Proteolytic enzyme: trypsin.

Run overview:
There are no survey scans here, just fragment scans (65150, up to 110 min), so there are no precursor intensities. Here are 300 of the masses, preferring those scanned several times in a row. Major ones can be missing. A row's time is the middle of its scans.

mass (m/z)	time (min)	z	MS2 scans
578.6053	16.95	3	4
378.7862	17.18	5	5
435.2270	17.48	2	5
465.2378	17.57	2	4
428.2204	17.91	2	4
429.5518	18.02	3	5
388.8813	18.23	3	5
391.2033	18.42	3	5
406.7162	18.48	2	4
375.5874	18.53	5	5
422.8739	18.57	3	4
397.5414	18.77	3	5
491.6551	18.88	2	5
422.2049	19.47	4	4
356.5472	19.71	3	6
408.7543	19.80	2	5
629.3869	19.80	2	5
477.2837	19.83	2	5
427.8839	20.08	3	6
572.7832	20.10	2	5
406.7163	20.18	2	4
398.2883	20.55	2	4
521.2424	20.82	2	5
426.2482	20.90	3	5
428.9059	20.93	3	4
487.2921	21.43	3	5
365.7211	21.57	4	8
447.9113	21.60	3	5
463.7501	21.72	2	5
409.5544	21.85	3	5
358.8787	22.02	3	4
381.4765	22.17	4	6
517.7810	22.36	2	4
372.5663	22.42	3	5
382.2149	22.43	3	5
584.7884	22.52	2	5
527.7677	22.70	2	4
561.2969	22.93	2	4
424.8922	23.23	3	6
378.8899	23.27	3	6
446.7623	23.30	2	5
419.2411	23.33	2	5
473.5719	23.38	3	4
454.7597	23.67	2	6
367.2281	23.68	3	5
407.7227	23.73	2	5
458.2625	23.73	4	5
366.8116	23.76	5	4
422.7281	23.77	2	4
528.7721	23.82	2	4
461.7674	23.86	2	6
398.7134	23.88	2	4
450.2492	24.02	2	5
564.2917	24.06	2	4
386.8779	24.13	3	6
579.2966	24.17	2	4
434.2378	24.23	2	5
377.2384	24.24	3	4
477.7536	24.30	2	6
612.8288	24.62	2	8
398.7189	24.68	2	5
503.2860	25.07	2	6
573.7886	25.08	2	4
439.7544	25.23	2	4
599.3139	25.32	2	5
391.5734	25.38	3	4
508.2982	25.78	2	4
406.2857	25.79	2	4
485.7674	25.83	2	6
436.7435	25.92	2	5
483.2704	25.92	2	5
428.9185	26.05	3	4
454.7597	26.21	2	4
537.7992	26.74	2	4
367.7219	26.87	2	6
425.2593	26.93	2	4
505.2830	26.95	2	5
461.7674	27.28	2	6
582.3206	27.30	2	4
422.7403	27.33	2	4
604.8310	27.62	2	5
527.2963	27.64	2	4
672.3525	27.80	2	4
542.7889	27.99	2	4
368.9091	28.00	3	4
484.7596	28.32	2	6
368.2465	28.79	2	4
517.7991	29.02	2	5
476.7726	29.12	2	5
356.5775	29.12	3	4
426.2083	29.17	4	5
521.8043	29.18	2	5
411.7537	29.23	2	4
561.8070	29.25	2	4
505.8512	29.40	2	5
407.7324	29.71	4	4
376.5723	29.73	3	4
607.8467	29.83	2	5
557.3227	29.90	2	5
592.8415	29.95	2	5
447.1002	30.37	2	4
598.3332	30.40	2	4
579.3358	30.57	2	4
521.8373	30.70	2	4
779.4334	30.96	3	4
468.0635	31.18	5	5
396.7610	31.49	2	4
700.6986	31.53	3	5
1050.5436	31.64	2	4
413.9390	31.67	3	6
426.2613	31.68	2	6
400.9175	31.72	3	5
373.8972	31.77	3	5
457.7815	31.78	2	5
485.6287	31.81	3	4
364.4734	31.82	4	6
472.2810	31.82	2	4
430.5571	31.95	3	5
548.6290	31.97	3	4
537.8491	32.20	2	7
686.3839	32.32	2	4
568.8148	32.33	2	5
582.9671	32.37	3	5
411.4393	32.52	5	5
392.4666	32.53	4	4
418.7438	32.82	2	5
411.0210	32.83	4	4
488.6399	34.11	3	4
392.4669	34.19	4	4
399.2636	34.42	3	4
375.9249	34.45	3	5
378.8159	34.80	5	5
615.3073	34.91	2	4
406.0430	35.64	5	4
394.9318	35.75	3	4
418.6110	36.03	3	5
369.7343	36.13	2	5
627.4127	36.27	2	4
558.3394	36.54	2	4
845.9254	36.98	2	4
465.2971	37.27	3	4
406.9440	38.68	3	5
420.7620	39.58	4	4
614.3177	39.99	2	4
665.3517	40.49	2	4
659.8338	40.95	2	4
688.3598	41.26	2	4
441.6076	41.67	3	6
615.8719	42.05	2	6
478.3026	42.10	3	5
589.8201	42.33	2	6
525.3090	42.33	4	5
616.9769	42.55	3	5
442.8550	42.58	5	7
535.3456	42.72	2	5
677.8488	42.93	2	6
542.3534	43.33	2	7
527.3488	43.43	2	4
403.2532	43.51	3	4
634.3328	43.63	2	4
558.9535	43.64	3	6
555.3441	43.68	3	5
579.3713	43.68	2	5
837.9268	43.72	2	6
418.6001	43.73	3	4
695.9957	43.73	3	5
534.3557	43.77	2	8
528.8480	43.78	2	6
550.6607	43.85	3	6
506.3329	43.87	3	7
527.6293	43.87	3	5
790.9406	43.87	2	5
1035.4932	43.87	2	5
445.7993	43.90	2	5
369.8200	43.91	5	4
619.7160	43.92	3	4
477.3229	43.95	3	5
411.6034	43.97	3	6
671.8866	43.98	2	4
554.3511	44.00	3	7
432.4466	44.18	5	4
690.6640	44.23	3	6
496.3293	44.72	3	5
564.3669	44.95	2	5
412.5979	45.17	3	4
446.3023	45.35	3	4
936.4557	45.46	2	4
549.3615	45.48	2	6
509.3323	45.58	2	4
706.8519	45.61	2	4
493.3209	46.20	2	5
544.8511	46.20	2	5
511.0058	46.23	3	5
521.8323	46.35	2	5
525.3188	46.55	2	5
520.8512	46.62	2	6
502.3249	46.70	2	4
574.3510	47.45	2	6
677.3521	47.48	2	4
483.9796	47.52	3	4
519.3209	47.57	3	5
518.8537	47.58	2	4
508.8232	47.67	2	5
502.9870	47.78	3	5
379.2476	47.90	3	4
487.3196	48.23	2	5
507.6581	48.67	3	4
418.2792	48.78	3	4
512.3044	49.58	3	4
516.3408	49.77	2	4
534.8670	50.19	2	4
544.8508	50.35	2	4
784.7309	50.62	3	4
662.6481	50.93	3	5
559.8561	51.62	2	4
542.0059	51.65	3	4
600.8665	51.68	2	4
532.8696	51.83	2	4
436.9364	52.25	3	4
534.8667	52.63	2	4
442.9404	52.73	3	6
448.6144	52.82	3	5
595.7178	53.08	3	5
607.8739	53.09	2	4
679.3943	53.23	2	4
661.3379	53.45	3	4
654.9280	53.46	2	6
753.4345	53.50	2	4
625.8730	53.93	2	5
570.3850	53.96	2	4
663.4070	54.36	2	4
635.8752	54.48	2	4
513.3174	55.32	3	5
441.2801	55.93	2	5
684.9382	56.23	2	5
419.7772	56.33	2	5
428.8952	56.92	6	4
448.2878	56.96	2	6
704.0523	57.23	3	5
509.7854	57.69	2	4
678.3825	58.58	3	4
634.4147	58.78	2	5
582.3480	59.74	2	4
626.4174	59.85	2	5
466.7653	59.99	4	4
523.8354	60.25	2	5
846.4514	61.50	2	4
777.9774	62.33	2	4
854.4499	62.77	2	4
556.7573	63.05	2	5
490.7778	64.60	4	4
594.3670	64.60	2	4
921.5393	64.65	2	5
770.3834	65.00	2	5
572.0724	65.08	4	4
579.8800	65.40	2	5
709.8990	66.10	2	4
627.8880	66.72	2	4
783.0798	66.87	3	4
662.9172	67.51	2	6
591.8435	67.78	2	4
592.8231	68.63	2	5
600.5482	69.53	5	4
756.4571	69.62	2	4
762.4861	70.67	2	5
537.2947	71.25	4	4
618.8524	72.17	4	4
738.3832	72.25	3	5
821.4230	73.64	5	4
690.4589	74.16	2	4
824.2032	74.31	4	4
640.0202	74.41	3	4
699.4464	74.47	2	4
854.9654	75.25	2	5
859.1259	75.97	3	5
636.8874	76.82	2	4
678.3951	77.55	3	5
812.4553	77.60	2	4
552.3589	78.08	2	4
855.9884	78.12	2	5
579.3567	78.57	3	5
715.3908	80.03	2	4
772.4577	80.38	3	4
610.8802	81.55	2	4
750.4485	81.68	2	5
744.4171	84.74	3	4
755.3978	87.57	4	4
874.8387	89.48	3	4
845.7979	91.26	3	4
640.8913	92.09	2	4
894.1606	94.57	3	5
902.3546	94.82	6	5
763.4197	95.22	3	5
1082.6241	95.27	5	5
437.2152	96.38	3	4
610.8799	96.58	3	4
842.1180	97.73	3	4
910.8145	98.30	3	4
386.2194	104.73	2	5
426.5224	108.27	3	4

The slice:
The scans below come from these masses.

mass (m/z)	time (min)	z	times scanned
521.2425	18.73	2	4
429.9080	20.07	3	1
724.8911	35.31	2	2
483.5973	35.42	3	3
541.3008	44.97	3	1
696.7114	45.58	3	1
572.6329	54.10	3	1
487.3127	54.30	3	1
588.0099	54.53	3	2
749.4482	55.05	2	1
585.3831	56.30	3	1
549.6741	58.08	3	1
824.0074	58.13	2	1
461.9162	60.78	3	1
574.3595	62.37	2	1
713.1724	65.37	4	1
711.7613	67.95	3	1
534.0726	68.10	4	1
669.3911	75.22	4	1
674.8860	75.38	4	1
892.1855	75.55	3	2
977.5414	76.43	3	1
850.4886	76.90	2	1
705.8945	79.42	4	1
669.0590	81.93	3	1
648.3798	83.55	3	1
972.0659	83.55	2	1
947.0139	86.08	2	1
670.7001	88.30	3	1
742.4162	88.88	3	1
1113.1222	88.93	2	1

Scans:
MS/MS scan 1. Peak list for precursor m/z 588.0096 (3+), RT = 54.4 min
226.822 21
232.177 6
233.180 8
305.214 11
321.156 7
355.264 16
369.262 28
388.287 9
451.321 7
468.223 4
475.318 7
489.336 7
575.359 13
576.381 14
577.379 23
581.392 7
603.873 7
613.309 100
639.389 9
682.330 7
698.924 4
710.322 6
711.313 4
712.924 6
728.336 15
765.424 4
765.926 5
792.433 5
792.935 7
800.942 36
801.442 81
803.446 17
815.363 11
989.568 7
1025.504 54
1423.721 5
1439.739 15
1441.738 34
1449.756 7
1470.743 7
Assignment: [+304.2071]-K[+304.2071]PISN[+0.9840]GAFYR
Assignment confidence: 0.99
Other candidates: none
Matched peaks:
613.309: y5+
1025.504: y9+
369.262: b1++
728.336: y6+
575.359: b5++
815.363: y7+
305.214: tag ion
639.389: b7++
603.873: b6++
321.156: y2-NH3+
712.924: b8++
711.313: y6-NH3+
468.223: y3-NH3+

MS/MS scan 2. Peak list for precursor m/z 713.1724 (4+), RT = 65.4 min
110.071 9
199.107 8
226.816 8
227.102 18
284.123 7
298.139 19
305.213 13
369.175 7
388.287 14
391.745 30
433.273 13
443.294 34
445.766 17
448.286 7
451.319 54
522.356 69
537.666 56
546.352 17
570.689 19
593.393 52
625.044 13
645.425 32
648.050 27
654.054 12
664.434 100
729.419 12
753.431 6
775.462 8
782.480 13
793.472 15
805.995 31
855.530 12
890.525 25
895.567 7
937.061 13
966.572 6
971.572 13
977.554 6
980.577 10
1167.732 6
Assignment: [+304.2071]-QLVHLK[+304.2071]PADVYSPEAAAK[+304.2071]
Assignment confidence: 0.99
Other candidates: none
Matched peaks:
664.434: y4+
522.356: y2+
537.666: b9+++
451.319: y1+
593.393: y3+
443.294: b6+++
645.425: b3+
805.995: b9++
391.745: b4++
890.525: y6+
298.139: PEA internal
570.689: b10+++
227.102: PE internal
546.352: b2+
445.766: y6++
793.472: y5+
625.044: b11+++
971.572: b12-H2O++
782.480: b4+
937.061: b11++
433.273: b1+
305.213: tag ion
654.054: b12+++
855.530: b10++
729.419: b14+++
980.577: b12++
110.071: imm. H
199.107: PE-CO internal
775.462: y5-H2O+
284.123: PAD internal
448.286: b5++
895.567: b5+
369.175: PEAA internal
977.554: y7+

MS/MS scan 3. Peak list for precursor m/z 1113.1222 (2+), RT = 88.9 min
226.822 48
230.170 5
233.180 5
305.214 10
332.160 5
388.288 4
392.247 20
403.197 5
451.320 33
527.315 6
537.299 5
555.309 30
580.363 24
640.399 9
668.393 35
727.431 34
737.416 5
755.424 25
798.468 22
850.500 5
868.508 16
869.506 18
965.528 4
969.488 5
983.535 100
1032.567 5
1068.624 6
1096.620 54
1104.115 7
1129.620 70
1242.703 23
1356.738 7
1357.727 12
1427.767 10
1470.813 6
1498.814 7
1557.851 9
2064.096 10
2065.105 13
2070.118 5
Assignment: [+304.2071]-SYLSLDLPYAAFEK[+304.2071]
Assignment confidence: 0.99
Other candidates: none
Matched peaks:
983.535: b6+
1129.620: y7+
1096.620: b7+
668.393: b3+
727.431: y3+
451.320: y1+
555.309: b2+
755.424: b4+
580.363: y2+
1242.703: y8+
798.468: y4+
392.247: b1+
869.506: y5+
868.508: b5+
1357.727: y9+
305.214: tag ion
1427.767: b10+
1557.851: y11+
640.399: a3+
1356.738: b9+
1104.115: p-H2O++
1498.814: b11+
527.315: a2+
1068.624: a7+
1470.813: y10+
850.500: b5-H2O+
737.416: b4-H2O+
1032.567: y6+
332.160: PYA internal
537.299: b2-H2O+
403.197: PYAA internal
965.528: b6-H2O+

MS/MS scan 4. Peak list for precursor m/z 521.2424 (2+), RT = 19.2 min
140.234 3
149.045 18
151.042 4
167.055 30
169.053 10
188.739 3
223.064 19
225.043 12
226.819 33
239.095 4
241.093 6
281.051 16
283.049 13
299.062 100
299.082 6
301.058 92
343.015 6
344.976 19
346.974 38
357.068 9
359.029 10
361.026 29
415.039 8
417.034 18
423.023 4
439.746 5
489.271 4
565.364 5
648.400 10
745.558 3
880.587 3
Assignment: unknown

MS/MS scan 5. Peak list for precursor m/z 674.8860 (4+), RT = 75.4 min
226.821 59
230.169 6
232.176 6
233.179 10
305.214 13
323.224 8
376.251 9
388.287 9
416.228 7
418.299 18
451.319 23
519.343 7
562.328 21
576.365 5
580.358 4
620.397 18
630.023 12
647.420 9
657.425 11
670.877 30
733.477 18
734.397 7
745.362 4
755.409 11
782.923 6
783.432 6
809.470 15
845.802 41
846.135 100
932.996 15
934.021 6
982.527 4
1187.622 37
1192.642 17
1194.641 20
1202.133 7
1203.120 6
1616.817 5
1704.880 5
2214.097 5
Assignment: [+304.2071]-LTTLVSNVADK[+304.2071]DTQEK[+304.2071], carrying a sodium ion in place of a proton (+21.982 Da) at an undetermined site
Assignment confidence: 0.90
Other candidates: none
Matched peaks:
451.319: y1+
620.397: b3+
418.299: b1+
733.477: b4+
809.470: y4+
932.996: y11++
305.214: tag ion
519.343: b2+
783.432: y8++ iso1
782.923: y8++
982.527: y12++
580.358: y2+

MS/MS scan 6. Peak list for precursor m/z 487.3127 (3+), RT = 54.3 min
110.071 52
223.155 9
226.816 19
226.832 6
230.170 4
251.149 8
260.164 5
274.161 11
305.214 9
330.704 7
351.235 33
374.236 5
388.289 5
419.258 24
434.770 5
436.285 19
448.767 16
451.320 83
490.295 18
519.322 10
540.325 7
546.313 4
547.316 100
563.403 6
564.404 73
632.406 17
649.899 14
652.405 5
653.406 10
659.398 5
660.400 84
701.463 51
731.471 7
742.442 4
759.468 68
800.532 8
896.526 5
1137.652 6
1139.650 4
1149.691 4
Assignment: [+304.2071]-NQLVHLK[+304.2071]
Assignment confidence: 0.99
Other candidates: none
Matched peaks:
547.316: b2+
660.400: b3+
451.320: y1+
564.404: y2+
759.468: b4+
110.071: imm. H
701.463: y3+
351.235: y3++
419.258: b1+
632.406: a3+
448.767: b5++
519.322: a2+
305.214: tag ion
223.155: HL-CO internal
800.532: y4+
251.149: HL internal
731.471: a4+
896.526: b5+
742.442: b4-NH3+

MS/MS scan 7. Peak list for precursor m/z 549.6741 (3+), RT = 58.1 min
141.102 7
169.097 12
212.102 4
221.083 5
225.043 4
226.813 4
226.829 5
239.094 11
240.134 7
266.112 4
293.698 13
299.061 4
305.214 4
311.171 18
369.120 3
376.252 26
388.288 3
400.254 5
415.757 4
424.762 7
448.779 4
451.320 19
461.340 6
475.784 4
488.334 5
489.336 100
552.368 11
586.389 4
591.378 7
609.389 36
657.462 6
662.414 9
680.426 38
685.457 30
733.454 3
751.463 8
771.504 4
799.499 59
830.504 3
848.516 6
Assignment: [+304.2071]-AIPVNPAAGTK[+304.2071]
Assignment confidence: 0.99
Other candidates: none
Matched peaks:
489.336: b2+
799.499: b5+
680.426: y4+
609.389: y3+
685.457: b4+
376.252: b1+
451.320: y1+
311.171: PVN internal
169.097: PA internal
552.368: y2+
662.414: y4-H2O+
751.463: y5+
424.762: y6++
141.102: PA-CO internal
591.378: y3-H2O+
240.134: PAA internal
657.462: a4+
461.340: a2+
848.516: y6+
212.102: NP internal
305.214: tag ion
415.757: y6-H2O++
771.504: a5+
586.389: b3+
733.454: y5-H2O+
830.504: y6-H2O+

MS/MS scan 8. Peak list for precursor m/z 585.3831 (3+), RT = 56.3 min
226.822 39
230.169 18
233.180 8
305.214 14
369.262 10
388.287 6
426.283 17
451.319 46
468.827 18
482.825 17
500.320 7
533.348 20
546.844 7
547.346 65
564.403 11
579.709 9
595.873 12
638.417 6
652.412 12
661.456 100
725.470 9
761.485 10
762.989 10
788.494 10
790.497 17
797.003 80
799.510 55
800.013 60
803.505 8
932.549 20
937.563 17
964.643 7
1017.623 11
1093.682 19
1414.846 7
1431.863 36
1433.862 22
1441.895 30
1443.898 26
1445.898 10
Assignment: [+304.2071]-K[+304.2071]NLEPLK[+304.2071]
Assignment confidence: 0.90
Other candidates: [+304.2071]-K[+304.2071]NIEPLK[+304.2071], 0.10
Matched peaks under the best match:
661.456: y3+
547.346: b4++
451.319: y1+
1093.682: b4+
790.497: y4+
482.825: b3++
426.283: b2++
305.214: tag ion
595.873: b5++
652.412: b6++
1017.623: y6+
564.403: y2+
369.262: b1++
579.709: p-NH3+++
964.643: b3+

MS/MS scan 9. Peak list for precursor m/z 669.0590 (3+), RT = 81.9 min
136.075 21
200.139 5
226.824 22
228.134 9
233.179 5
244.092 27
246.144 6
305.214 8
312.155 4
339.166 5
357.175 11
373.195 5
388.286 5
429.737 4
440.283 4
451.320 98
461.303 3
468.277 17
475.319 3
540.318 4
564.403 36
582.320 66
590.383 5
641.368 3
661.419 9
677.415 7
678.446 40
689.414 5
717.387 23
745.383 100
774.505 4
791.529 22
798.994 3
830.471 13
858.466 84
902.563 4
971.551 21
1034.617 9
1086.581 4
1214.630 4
Assignment: [+304.2071]-YNYLIN[+0.9840]QLNIK[+304.2071]
Assignment confidence: 0.95
Other candidates: none
Matched peaks:
745.383: b3+
451.320: y1+
858.466: b4+
582.320: b2+
678.446: y3+
564.403: y2+
244.092: N[+0.9840]Q internal
717.387: a3+
791.529: y4+
971.551: b5+
136.075: imm. Y
468.277: b1+
830.471: a4+
357.175: IN[+0.9840]Q internal
661.419: y3-NH3+
228.134: LN internal
1034.617: y6+
305.214: tag ion
200.139: LN-CO internal
902.563: y5-NH3+
774.505: y4-NH3+
1086.581: b6+
440.283: a1+
1214.630: b7+

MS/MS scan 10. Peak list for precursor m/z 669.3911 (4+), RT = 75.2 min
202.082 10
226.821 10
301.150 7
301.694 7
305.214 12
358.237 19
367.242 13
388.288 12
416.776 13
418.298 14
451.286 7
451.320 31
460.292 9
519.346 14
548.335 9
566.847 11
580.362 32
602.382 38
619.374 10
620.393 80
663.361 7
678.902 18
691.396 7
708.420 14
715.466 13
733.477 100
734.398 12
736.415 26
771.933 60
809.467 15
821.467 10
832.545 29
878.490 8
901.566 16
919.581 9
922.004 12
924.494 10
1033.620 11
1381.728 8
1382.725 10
Against scan 5, this peptide measures about 21.98 Da lighter. Recurring here: scan 5's b1+, b2+, b3+, b4+, y1+, y2+ and y4+. Shifted by that mass, divided by the ion's charge: that scan's y8++ to 771.933, y11++ to 922.004.
Assignment: [+304.2071]-LTTLVSNVADK[+304.2071]DTQEK[+304.2071]
Assignment confidence: 0.99
Other candidates: none
Matched peaks:
733.477: b4+
620.393: b3+
771.933: y8++
602.382: b3-H2O+
580.362: y2+
451.320: y1+
832.545: b5+
736.415: y7++
678.902: y6++
901.566: b6-H2O+
809.467: y4+
519.346: b2+
708.420: y3+
418.298: b1+
715.466: b4-H2O+
922.004: y11++
734.398: ADK[+304.2071]D internal
305.214: tag ion
1033.620: b7+
924.494: y5+
821.467: y9++
619.374: ADK[+304.2071] internal
202.082: SN internal
548.335: DK[+304.2071] internal
919.581: b6+
878.490: y10++
691.396: y3-NH3+
663.361: DK[+304.2071]D internal
301.150: VSN internal

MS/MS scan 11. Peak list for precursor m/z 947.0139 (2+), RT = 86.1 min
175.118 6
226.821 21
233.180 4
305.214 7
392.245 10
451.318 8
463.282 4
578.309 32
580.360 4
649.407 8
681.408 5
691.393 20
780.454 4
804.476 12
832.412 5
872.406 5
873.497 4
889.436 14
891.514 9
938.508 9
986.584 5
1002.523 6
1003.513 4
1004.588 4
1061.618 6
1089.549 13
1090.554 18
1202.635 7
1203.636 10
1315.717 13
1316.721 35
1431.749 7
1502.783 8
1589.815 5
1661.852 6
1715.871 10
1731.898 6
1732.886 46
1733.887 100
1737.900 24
Assignment: [+304.2071]-SADLISIGPMLQGMR
Assignment confidence: 0.99
Other candidates: none
Matched peaks:
578.309: b3+
691.393: b4+
1090.554: y10+ iso1
889.436: y8+
1089.549: y10+
1315.717: y12+
804.476: b5+
392.245: b1+
891.514: b6+
938.508: p-NH3++
305.214: tag ion
1202.635: y11+
1061.618: b8+
175.118: y1+
1002.523: y9+
832.412: y7+
986.584: b7-H2O+
872.406: y8-NH3+
873.497: b6-H2O+
1004.588: b7+
463.282: b2+

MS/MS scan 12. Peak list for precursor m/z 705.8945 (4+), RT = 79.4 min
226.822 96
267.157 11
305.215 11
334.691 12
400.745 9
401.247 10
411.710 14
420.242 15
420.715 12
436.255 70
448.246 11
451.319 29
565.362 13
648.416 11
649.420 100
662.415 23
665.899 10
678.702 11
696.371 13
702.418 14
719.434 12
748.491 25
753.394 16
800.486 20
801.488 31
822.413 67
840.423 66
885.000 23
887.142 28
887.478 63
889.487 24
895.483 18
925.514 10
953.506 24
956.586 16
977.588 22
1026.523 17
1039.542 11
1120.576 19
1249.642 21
Assignment: [+304.2071]-MPYGSIVGSGENAAILHAVPTK[+304.2071]
Assignment confidence: 0.90
Other candidates: none
Matched peaks:
649.420: y3+
436.255: b1+
822.413: b5-H2O+
840.423: b5+
451.319: y1+
748.491: y4+
953.506: b6+
885.000: y15++
956.586: y6+
753.394: b4+
696.371: b3+
305.215: tag ion
925.514: a6+
Further peaks fit a co-eluting peptide: [+304.2071]-FGISEGMVMAAGPGGK[+304.2071] (3+), giving y3+ 565.362, y4+ 662.415, y5+ 719.434, b6+ 895.483, b7+ 1026.523

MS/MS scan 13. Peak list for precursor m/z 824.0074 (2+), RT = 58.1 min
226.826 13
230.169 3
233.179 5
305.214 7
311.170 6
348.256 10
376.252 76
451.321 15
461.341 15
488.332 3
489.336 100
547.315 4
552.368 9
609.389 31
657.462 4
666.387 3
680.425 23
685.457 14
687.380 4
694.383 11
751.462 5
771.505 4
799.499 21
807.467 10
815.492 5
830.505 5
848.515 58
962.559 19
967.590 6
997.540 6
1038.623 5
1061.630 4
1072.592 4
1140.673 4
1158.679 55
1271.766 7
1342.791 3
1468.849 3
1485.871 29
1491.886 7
Same neutral mass as scan 7, at another charge and at about the same time. The peaks in common include scan 7's b4+, b5+, y1+, y2+, y3+, y4+, y5+ and y6+.
Assignment: [+304.2071]-AIPVNPAAGTK[+304.2071]
Assignment confidence: 0.99
Other candidates: none
Matched peaks:
489.336: b2+
376.252: b1+
848.515: y6+
1158.679: y9+
609.389: y3+
680.425: y4+
799.499: b5+
962.559: y7+
461.341: a2+
451.321: y1+
685.457: b4+
348.256: a1+
552.368: y2+
305.214: tag ion
1271.766: y10+
311.170: PVN internal
967.590: b7+
751.462: y5+
1038.623: b8+
815.492: p-NH3++
830.505: y6-H2O+
657.462: a4+
1061.630: y8+
1140.673: y9-H2O+
771.505: a5+

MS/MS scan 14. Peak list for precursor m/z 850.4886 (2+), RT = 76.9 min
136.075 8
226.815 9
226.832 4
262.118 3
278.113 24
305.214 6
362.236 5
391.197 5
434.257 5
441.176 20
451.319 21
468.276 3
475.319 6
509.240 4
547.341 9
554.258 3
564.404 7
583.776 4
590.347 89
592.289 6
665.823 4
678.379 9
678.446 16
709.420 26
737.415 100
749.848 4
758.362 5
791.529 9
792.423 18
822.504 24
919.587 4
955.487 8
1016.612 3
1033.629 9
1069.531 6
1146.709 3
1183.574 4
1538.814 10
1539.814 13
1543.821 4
Relative to scan 9, this peptide measures about 305.19 Da lighter. Shared peaks include that scan's y1+, y2+, y3+ and y4+.
Assignment: YNYLINQLNIK[+304.2071]
Assignment confidence: 0.99
Other candidates: none
Matched peaks:
278.113: b2+
451.319: y1+
441.176: b3+
678.446: y3+
791.529: y4+
1033.629: y6+
136.075: imm. Y
564.404: y2+
305.214: tag ion
391.197: NYL internal
919.587: y5+
554.258: b4+
1016.612: y6-NH3+
1146.709: y7+

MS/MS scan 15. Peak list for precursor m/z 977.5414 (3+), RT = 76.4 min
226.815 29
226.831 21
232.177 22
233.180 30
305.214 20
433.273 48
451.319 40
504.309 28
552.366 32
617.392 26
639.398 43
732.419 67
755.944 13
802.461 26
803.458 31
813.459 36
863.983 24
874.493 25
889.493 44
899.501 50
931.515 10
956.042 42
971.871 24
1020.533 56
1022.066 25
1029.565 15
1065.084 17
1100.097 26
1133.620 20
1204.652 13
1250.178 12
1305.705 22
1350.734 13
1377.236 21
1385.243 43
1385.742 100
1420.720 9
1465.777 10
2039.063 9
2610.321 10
Assignment: [+304.2071]-QALDAAGFK[+304.2071]DTAIMSYSTK[+304.2071]
Assignment confidence: 0.99
Other candidates: none
Matched peaks:
732.419: b4+
1020.533: y6+
899.501: b12++
433.273: b1+
889.493: y5+
639.398: y3+
956.042: b13++
451.319: y1+
813.459: b10++
552.366: y2+
803.458: b5+
504.309: b2+
1100.097: y15++
802.461: y4+
617.392: b3+
874.493: b6+
971.871: p-NH3+++
863.983: b11++
1305.705: y9+
1133.620: y7+
305.214: tag ion
1065.084: b15++
755.944: b9++
1204.652: y8+
931.515: b7+
1420.720: y10+

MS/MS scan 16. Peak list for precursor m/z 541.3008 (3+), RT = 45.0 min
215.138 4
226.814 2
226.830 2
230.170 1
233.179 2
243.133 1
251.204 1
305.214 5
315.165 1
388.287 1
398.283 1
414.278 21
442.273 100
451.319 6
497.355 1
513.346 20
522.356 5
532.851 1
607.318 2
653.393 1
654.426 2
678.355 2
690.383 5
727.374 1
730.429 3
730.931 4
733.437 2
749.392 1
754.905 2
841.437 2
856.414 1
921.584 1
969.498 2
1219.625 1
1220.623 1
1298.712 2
Assignment: LEALREEQMAK[+304.2071]
Assignment confidence: 0.90
Other candidates: none
Matched peaks:
451.319: y1+
690.383: y9++
522.356: y2+
305.214: tag ion
215.138: a2+
969.498: b8+
841.437: b7+
754.905: y10++
243.133: b2+
653.393: y3+

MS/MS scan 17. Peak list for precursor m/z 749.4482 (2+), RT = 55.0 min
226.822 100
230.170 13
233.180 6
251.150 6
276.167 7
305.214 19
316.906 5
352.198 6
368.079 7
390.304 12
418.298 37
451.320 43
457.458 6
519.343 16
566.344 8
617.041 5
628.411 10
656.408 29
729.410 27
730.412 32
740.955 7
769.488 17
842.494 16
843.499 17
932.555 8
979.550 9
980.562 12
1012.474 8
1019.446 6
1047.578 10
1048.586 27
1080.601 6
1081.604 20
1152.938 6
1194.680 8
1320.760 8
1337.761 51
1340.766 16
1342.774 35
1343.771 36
Assignment: [+304.2071]-LTHIYDK[+304.2071]
Assignment confidence: 0.99
Other candidates: none
Matched peaks:
451.320: y1+
418.298: b1+
656.408: b3+
729.410: y3+
305.214: tag ion
769.488: b4+
519.343: b2+
842.494: y4+
390.304: a1+
628.411: a3+
1047.578: b6+
979.550: y5+
566.344: y2+
932.555: b5+
1080.601: y6+
352.198: THI internal

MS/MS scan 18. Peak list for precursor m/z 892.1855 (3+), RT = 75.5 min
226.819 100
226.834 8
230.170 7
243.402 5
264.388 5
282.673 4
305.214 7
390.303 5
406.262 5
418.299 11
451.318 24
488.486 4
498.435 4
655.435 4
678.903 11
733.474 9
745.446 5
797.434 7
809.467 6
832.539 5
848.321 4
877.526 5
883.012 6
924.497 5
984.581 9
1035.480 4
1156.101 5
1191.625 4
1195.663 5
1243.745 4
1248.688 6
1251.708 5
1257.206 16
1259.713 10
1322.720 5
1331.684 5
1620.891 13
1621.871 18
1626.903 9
Same neutral mass as scan 10, at another charge and at about the same time. The peaks in common include scan 10's b1+, b4+, b5+, y1+, y4+, y5+ and y6++.
Assignment: [+304.2071]-LTTLVSNVADK[+304.2071]DTQEK[+304.2071]
Assignment confidence: 0.90
Other candidates: none
Matched peaks:
451.318: y1+
678.903: y6++
418.299: b1+
733.474: b4+
305.214: tag ion
809.467: y4+
832.539: b5+
390.303: a1+
924.497: y5+

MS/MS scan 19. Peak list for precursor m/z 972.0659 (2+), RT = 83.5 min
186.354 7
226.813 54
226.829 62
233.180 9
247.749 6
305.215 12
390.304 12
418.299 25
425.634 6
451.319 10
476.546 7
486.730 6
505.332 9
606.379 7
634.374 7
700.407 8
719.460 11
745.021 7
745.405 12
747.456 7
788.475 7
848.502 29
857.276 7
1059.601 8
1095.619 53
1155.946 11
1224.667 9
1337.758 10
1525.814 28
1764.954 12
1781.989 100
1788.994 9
Assignment: [+304.2071]-LSTLEPNINLLQAGR
Assignment confidence: 0.90
Other candidates: none
Matched peaks:
1095.619: y10+
848.502: b5+
1525.814: y14+
418.299: b1+
390.304: a1+
305.215: tag ion
719.460: b4+
1337.758: y12+
1224.667: y11+
505.332: b2+
1059.601: b7+
606.379: b3+

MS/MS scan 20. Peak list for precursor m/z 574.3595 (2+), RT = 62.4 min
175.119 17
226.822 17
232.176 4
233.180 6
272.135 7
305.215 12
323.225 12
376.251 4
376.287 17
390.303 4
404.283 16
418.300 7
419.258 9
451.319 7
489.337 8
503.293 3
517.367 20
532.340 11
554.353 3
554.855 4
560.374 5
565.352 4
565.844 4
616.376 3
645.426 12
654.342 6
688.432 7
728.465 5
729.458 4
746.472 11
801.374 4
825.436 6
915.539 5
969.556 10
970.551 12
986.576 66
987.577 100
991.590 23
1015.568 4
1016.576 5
Assignment: [+304.2071]-NLLTLNR
Assignment confidence: 0.95
Other candidates: none
Matched peaks:
175.119: y1+
305.215: tag ion
645.426: b3+
746.472: b4+
532.340: b2+
419.258: b1+
272.135: y2-NH3+
728.465: b4-H2O+
565.352: p-H2O++
565.844: p-NH3++
729.458: y6+
616.376: y5+
503.293: y4+

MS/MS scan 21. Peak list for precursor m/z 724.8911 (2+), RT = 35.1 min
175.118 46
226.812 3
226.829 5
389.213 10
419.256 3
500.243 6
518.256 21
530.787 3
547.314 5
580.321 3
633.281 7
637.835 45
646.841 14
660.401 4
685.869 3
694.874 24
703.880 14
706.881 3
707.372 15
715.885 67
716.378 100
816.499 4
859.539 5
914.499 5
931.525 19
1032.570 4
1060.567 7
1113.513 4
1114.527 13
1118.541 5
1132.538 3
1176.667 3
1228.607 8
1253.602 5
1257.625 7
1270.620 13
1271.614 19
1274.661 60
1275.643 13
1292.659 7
Assignment: [+304.2071]-NQLRDEVDR
Assignment confidence: 0.99
Other candidates: none
Matched peaks:
716.378: p-NH3++
715.885: p-H2O++
1274.661: b8+
175.118: y1+
637.835: b8++
518.256: y4+
931.525: b5+
389.213: y3+
1257.625: b8-NH3+
633.281: y5+
1060.567: b6+
500.243: y4-H2O+
547.314: b2+
914.499: b5-NH3+
1032.570: a6+
816.499: b4+
660.401: b3+
419.256: b1+
530.787: b6++
580.321: b7++

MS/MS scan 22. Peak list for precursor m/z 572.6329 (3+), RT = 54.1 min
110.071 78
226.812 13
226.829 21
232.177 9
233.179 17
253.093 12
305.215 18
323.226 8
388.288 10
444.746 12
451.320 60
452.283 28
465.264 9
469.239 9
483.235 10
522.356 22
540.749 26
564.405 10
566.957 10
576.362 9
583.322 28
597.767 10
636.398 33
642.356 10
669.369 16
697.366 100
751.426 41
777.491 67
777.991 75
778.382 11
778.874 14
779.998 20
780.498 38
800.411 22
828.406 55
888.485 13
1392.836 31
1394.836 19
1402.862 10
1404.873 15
Assignment: [+304.2071]-FMNMHDNAK[+304.2071]
Assignment confidence: 0.99
Other candidates: none
Matched peaks:
697.366: b3+
110.071: imm. H
451.320: y1+
828.406: b4+
751.426: y4+
636.398: y3+
583.322: b2+
452.283: b1+
540.749: b6++
800.411: a4+
522.356: y2+
305.215: tag ion
669.369: a3+
888.485: y5+
444.746: y5++
253.093: HD internal
597.767: b7++
566.957: p-NH3+++
483.235: b5++

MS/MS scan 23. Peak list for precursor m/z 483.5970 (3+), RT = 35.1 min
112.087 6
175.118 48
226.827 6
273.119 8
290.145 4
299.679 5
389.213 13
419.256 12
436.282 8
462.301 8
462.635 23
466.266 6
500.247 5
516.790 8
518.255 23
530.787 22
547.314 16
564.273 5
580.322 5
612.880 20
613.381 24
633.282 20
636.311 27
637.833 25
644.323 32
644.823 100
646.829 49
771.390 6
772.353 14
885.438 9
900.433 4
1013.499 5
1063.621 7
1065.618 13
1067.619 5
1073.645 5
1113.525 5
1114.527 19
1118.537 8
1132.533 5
The same neutral mass as scan 21, at another charge and at about the same time. Shared peaks include scan 21's b2+, b6++, b7++, b8++, y1+, y3+, y4+ and y5+.
Assignment: [+304.2071]-NQLRDEVDR
Assignment confidence: 0.99
Other candidates: none
Matched peaks:
175.118: y1+
637.833: b8++
518.255: y4+
530.787: b6++
633.282: y5+
547.314: b2+
772.353: y6-NH3+
389.213: y3+
419.256: b1+
885.438: y7-NH3+
273.119: y2-NH3+
466.266: b5++
112.087: imm. R-NH3
1013.499: y8-NH3+
580.322: b7++
500.247: y4-H2O+
290.145: y2+

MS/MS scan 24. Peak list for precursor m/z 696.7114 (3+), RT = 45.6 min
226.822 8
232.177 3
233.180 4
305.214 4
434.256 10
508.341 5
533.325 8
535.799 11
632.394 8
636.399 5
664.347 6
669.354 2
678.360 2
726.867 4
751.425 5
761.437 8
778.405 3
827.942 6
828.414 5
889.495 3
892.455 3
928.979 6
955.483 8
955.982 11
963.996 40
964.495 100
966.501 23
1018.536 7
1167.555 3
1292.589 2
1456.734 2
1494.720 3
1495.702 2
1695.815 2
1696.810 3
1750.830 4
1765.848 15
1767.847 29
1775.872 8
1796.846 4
Assignment: [+304.2071]-EVVEQEYRDQGK[+304.2071]
Assignment confidence: 0.99
Other candidates: none
Matched peaks:
535.799: y6++
434.256: b1+
632.394: b3+
533.325: b2+
761.437: b4+
1018.536: b6+
827.942: y11++
664.347: y8++
508.341: y2+
751.425: y4+
636.399: y3+
726.867: b9++
305.214: tag ion
889.495: b5+
778.405: y10++
669.354: b8++
1456.734: y9+

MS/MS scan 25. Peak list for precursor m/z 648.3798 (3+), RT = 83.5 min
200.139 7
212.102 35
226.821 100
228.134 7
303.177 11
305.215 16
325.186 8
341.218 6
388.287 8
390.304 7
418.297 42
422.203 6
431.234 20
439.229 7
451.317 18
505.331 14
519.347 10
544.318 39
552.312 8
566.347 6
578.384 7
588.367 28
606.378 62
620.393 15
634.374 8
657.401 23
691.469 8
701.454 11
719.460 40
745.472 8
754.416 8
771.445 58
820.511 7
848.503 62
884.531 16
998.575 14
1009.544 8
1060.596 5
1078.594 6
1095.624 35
The same neutral mass as scan 19, at another charge and at about the same time. The peaks in common include that scan's b1+, b2+, b3+, b4+, b5+ and y10+.
Assignment: [+304.2071]-LSTLEPNINLLQAGR
Assignment confidence: 0.99
Other candidates: none
Matched peaks:
606.378: b3+
848.503: b5+
771.445: y7+
418.297: b1+
719.460: b4+
544.318: y5+
212.102: PN internal
1095.624: y10+
588.367: b3-H2O+
657.401: y6+
431.234: y4+
884.531: y8+
305.215: tag ion
505.331: b2+
998.575: y9+
701.454: b4-H2O+
303.177: y3+
691.469: a4+
754.416: y7-NH3+
552.312: PNINL internal
325.186: PNI internal
439.229: PNIN internal
578.384: a3+
390.304: a1+
820.511: a5+
200.139: NI-CO internal
228.134: NI internal
341.218: INL internal
1078.594: y10-NH3+

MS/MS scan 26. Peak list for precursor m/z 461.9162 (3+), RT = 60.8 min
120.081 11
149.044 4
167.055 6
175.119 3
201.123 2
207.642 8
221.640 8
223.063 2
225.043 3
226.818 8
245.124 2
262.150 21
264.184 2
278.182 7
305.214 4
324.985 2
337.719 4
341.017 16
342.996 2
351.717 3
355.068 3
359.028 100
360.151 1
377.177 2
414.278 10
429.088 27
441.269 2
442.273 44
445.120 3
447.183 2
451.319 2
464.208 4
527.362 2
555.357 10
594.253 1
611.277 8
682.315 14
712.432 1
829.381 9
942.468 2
Assignment: [+304.2071]-HLFAFSDSR
Assignment confidence: 0.99
Other candidates: none
Matched peaks:
442.273: b1+
262.150: y2+
682.315: y6+
120.081: imm. F
555.357: b2+
414.278: a1+
829.381: y7+
221.640: b1++
611.277: y5+
278.182: b2++
464.208: y4+
305.214: tag ion
175.119: y1+
351.717: b3++
527.362: a2+
245.124: y2-NH3+
942.468: y8+
377.177: y3+
447.183: y4-NH3+
360.151: y3-NH3+
594.253: y5-NH3+

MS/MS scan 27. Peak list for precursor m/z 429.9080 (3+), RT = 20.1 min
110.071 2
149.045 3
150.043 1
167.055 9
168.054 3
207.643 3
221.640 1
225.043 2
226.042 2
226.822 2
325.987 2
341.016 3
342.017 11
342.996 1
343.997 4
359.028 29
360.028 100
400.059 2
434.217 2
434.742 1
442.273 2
Assignment: [+304.2071]-DVTAEHRR
Assignment confidence: 0.60
Other candidates: none
Matched peaks:
110.071: imm. H
434.742: y7++

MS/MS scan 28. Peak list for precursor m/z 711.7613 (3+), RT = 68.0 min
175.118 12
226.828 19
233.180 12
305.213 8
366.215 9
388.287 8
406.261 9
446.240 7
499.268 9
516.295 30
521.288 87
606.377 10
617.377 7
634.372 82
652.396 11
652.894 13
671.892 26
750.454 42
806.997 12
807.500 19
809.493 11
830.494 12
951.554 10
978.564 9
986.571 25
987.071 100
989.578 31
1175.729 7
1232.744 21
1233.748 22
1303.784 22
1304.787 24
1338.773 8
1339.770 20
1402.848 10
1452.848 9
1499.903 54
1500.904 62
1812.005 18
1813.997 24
Assignment: [+304.2071]-TDIPVAGGAVK[+304.2071]PLMR
Assignment confidence: 0.99
Other candidates: none
Matched peaks:
521.288: b2+
634.372: b3+
1500.904: y12+ iso1
1499.903: y12+
750.454: y12++
516.295: y4+
1304.787: y10+ iso1
1303.784: y10+
1233.748: y9+ iso1
1232.744: y9+
807.500: y13++ iso1
652.894: y10++ iso1
175.118: y1+
806.997: y13++
830.494: b5+
809.493: b11++
652.396: y10++
606.377: a3+
1402.848: y11+
406.261: b1+
499.268: y4-NH3+
305.213: tag ion
1175.729: y8+

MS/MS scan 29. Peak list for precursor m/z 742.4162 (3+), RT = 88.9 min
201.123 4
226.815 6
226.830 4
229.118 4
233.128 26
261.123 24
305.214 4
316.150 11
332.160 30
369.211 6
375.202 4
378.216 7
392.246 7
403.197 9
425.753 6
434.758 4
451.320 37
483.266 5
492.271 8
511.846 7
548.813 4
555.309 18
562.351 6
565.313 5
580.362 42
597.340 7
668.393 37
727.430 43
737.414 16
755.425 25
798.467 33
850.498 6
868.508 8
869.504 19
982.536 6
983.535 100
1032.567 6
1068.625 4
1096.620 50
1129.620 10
The same neutral mass as scan 3, in a different charge state and at about the same time. The peaks in common include that scan's b7+, y1+, y2+, y3+, y4+, y5+, y6+ and y7+.
Assignment: [+304.2071]-SYLSLDLPYAAFEK[+304.2071]
Assignment confidence: 0.99
Other candidates: none
Matched peaks:
983.535: b6+
1096.620: b7+
727.430: y3+
580.362: y2+
668.393: b3+
451.320: y1+
798.467: y4+
332.160: PYA internal
233.128: PY-CO internal
755.425: b4+
261.123: PY internal
869.504: y5+
555.309: b2+
737.414: b4-H2O+
316.150: SLD internal
1129.620: y7+
403.197: PYAA internal
868.508: b5+
392.246: b1+
562.351: y2-H2O+
1032.567: y6+
850.498: b5-H2O+
565.313: y7++
229.118: LD internal
1068.625: a7+
305.214: tag ion
201.123: LS internal

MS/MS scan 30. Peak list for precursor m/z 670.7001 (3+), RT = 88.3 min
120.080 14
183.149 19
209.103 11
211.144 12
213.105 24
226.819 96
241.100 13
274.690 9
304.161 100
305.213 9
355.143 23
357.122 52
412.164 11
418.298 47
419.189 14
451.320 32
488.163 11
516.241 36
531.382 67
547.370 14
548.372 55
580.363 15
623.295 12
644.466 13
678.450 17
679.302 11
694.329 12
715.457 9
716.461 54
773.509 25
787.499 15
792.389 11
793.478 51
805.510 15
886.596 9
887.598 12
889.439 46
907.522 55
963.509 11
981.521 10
Assignment: [+304.2071]-ILFDNLTPLYPN[+0.9840]ER
Assignment confidence: 0.99
Other candidates: none
Matched peaks:
304.161: y2+
531.382: b2+
907.522: b5+
793.478: b4+
418.298: b1+
889.439: y7+
516.241: y4+
183.149: PL-CO internal
678.450: b3+
120.080: imm. F
419.189: y3+
211.144: PL internal
679.302: y5+
792.389: y6+
305.213: tag ion

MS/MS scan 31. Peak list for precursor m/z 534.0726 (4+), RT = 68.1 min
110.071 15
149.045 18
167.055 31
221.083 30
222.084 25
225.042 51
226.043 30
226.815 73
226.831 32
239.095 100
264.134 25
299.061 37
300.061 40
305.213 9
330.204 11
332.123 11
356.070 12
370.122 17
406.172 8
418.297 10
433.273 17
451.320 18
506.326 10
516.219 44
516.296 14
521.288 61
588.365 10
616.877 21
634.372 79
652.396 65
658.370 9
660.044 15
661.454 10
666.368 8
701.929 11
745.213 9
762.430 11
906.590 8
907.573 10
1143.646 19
Same neutral mass as scan 28, in a different charge state and at about the same time. Shared peaks include that scan's b2+, b3+, y4+ and y10++.
Assignment: [+304.2071]-TDIPVAGGAVK[+304.2071]PLMR
Assignment confidence: 0.99
Other candidates: none
Matched peaks:
634.372: b3+
652.396: y10++
521.288: b2+
616.877: y9++
516.296: y4+
701.929: y11++
588.365: y8++
305.213: tag ion

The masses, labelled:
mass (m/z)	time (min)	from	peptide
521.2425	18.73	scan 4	unknown
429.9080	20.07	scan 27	[+304.2071]-DVTAEHRR (uncertain)
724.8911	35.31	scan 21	[+304.2071]-NQLRDEVDR
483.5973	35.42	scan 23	[+304.2071]-NQLRDEVDR
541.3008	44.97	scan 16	LEALREEQMAK[+304.2071]
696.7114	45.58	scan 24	[+304.2071]-EVVEQEYRDQGK[+304.2071]
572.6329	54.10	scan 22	[+304.2071]-FMNMHDNAK[+304.2071]
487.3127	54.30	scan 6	[+304.2071]-NQLVHLK[+304.2071]
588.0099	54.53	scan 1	[+304.2071]-K[+304.2071]PISN[+0.9840]GAFYR
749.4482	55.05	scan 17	[+304.2071]-LTHIYDK[+304.2071]
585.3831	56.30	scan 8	[+304.2071]-K[+304.2071]NLEPLK[+304.2071]
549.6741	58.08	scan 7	[+304.2071]-AIPVNPAAGTK[+304.2071]
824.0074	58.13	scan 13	[+304.2071]-AIPVNPAAGTK[+304.2071]
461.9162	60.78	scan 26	[+304.2071]-HLFAFSDSR
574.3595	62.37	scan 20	[+304.2071]-NLLTLNR
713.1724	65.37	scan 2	[+304.2071]-QLVHLK[+304.2071]PADVYSPEAAAK[+304.2071]
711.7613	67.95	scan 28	[+304.2071]-TDIPVAGGAVK[+304.2071]PLMR
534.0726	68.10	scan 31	[+304.2071]-TDIPVAGGAVK[+304.2071]PLMR
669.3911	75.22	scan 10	[+304.2071]-LTTLVSNVADK[+304.2071]DTQEK[+304.2071]
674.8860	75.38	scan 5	[+304.2071]-LTTLVSNVADK[+304.2071]DTQEK[+304.2071] and a sodium ion in place of a proton (+21.982 Da), position not fixed by the fragments
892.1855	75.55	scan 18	[+304.2071]-LTTLVSNVADK[+304.2071]DTQEK[+304.2071]
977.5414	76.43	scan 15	[+304.2071]-QALDAAGFK[+304.2071]DTAIMSYSTK[+304.2071]
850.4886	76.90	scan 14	YNYLINQLNIK[+304.2071]
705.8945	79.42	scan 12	[+304.2071]-MPYGSIVGSGENAAILHAVPTK[+304.2071]
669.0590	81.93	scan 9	[+304.2071]-YNYLIN[+0.9840]QLNIK[+304.2071]
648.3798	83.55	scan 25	[+304.2071]-LSTLEPNINLLQAGR
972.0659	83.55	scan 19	[+304.2071]-LSTLEPNINLLQAGR
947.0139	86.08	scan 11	[+304.2071]-SADLISIGPMLQGMR
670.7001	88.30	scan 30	[+304.2071]-ILFDNLTPLYPN[+0.9840]ER
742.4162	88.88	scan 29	[+304.2071]-SYLSLDLPYAAFEK[+304.2071]
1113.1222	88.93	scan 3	[+304.2071]-SYLSLDLPYAAFEK[+304.2071]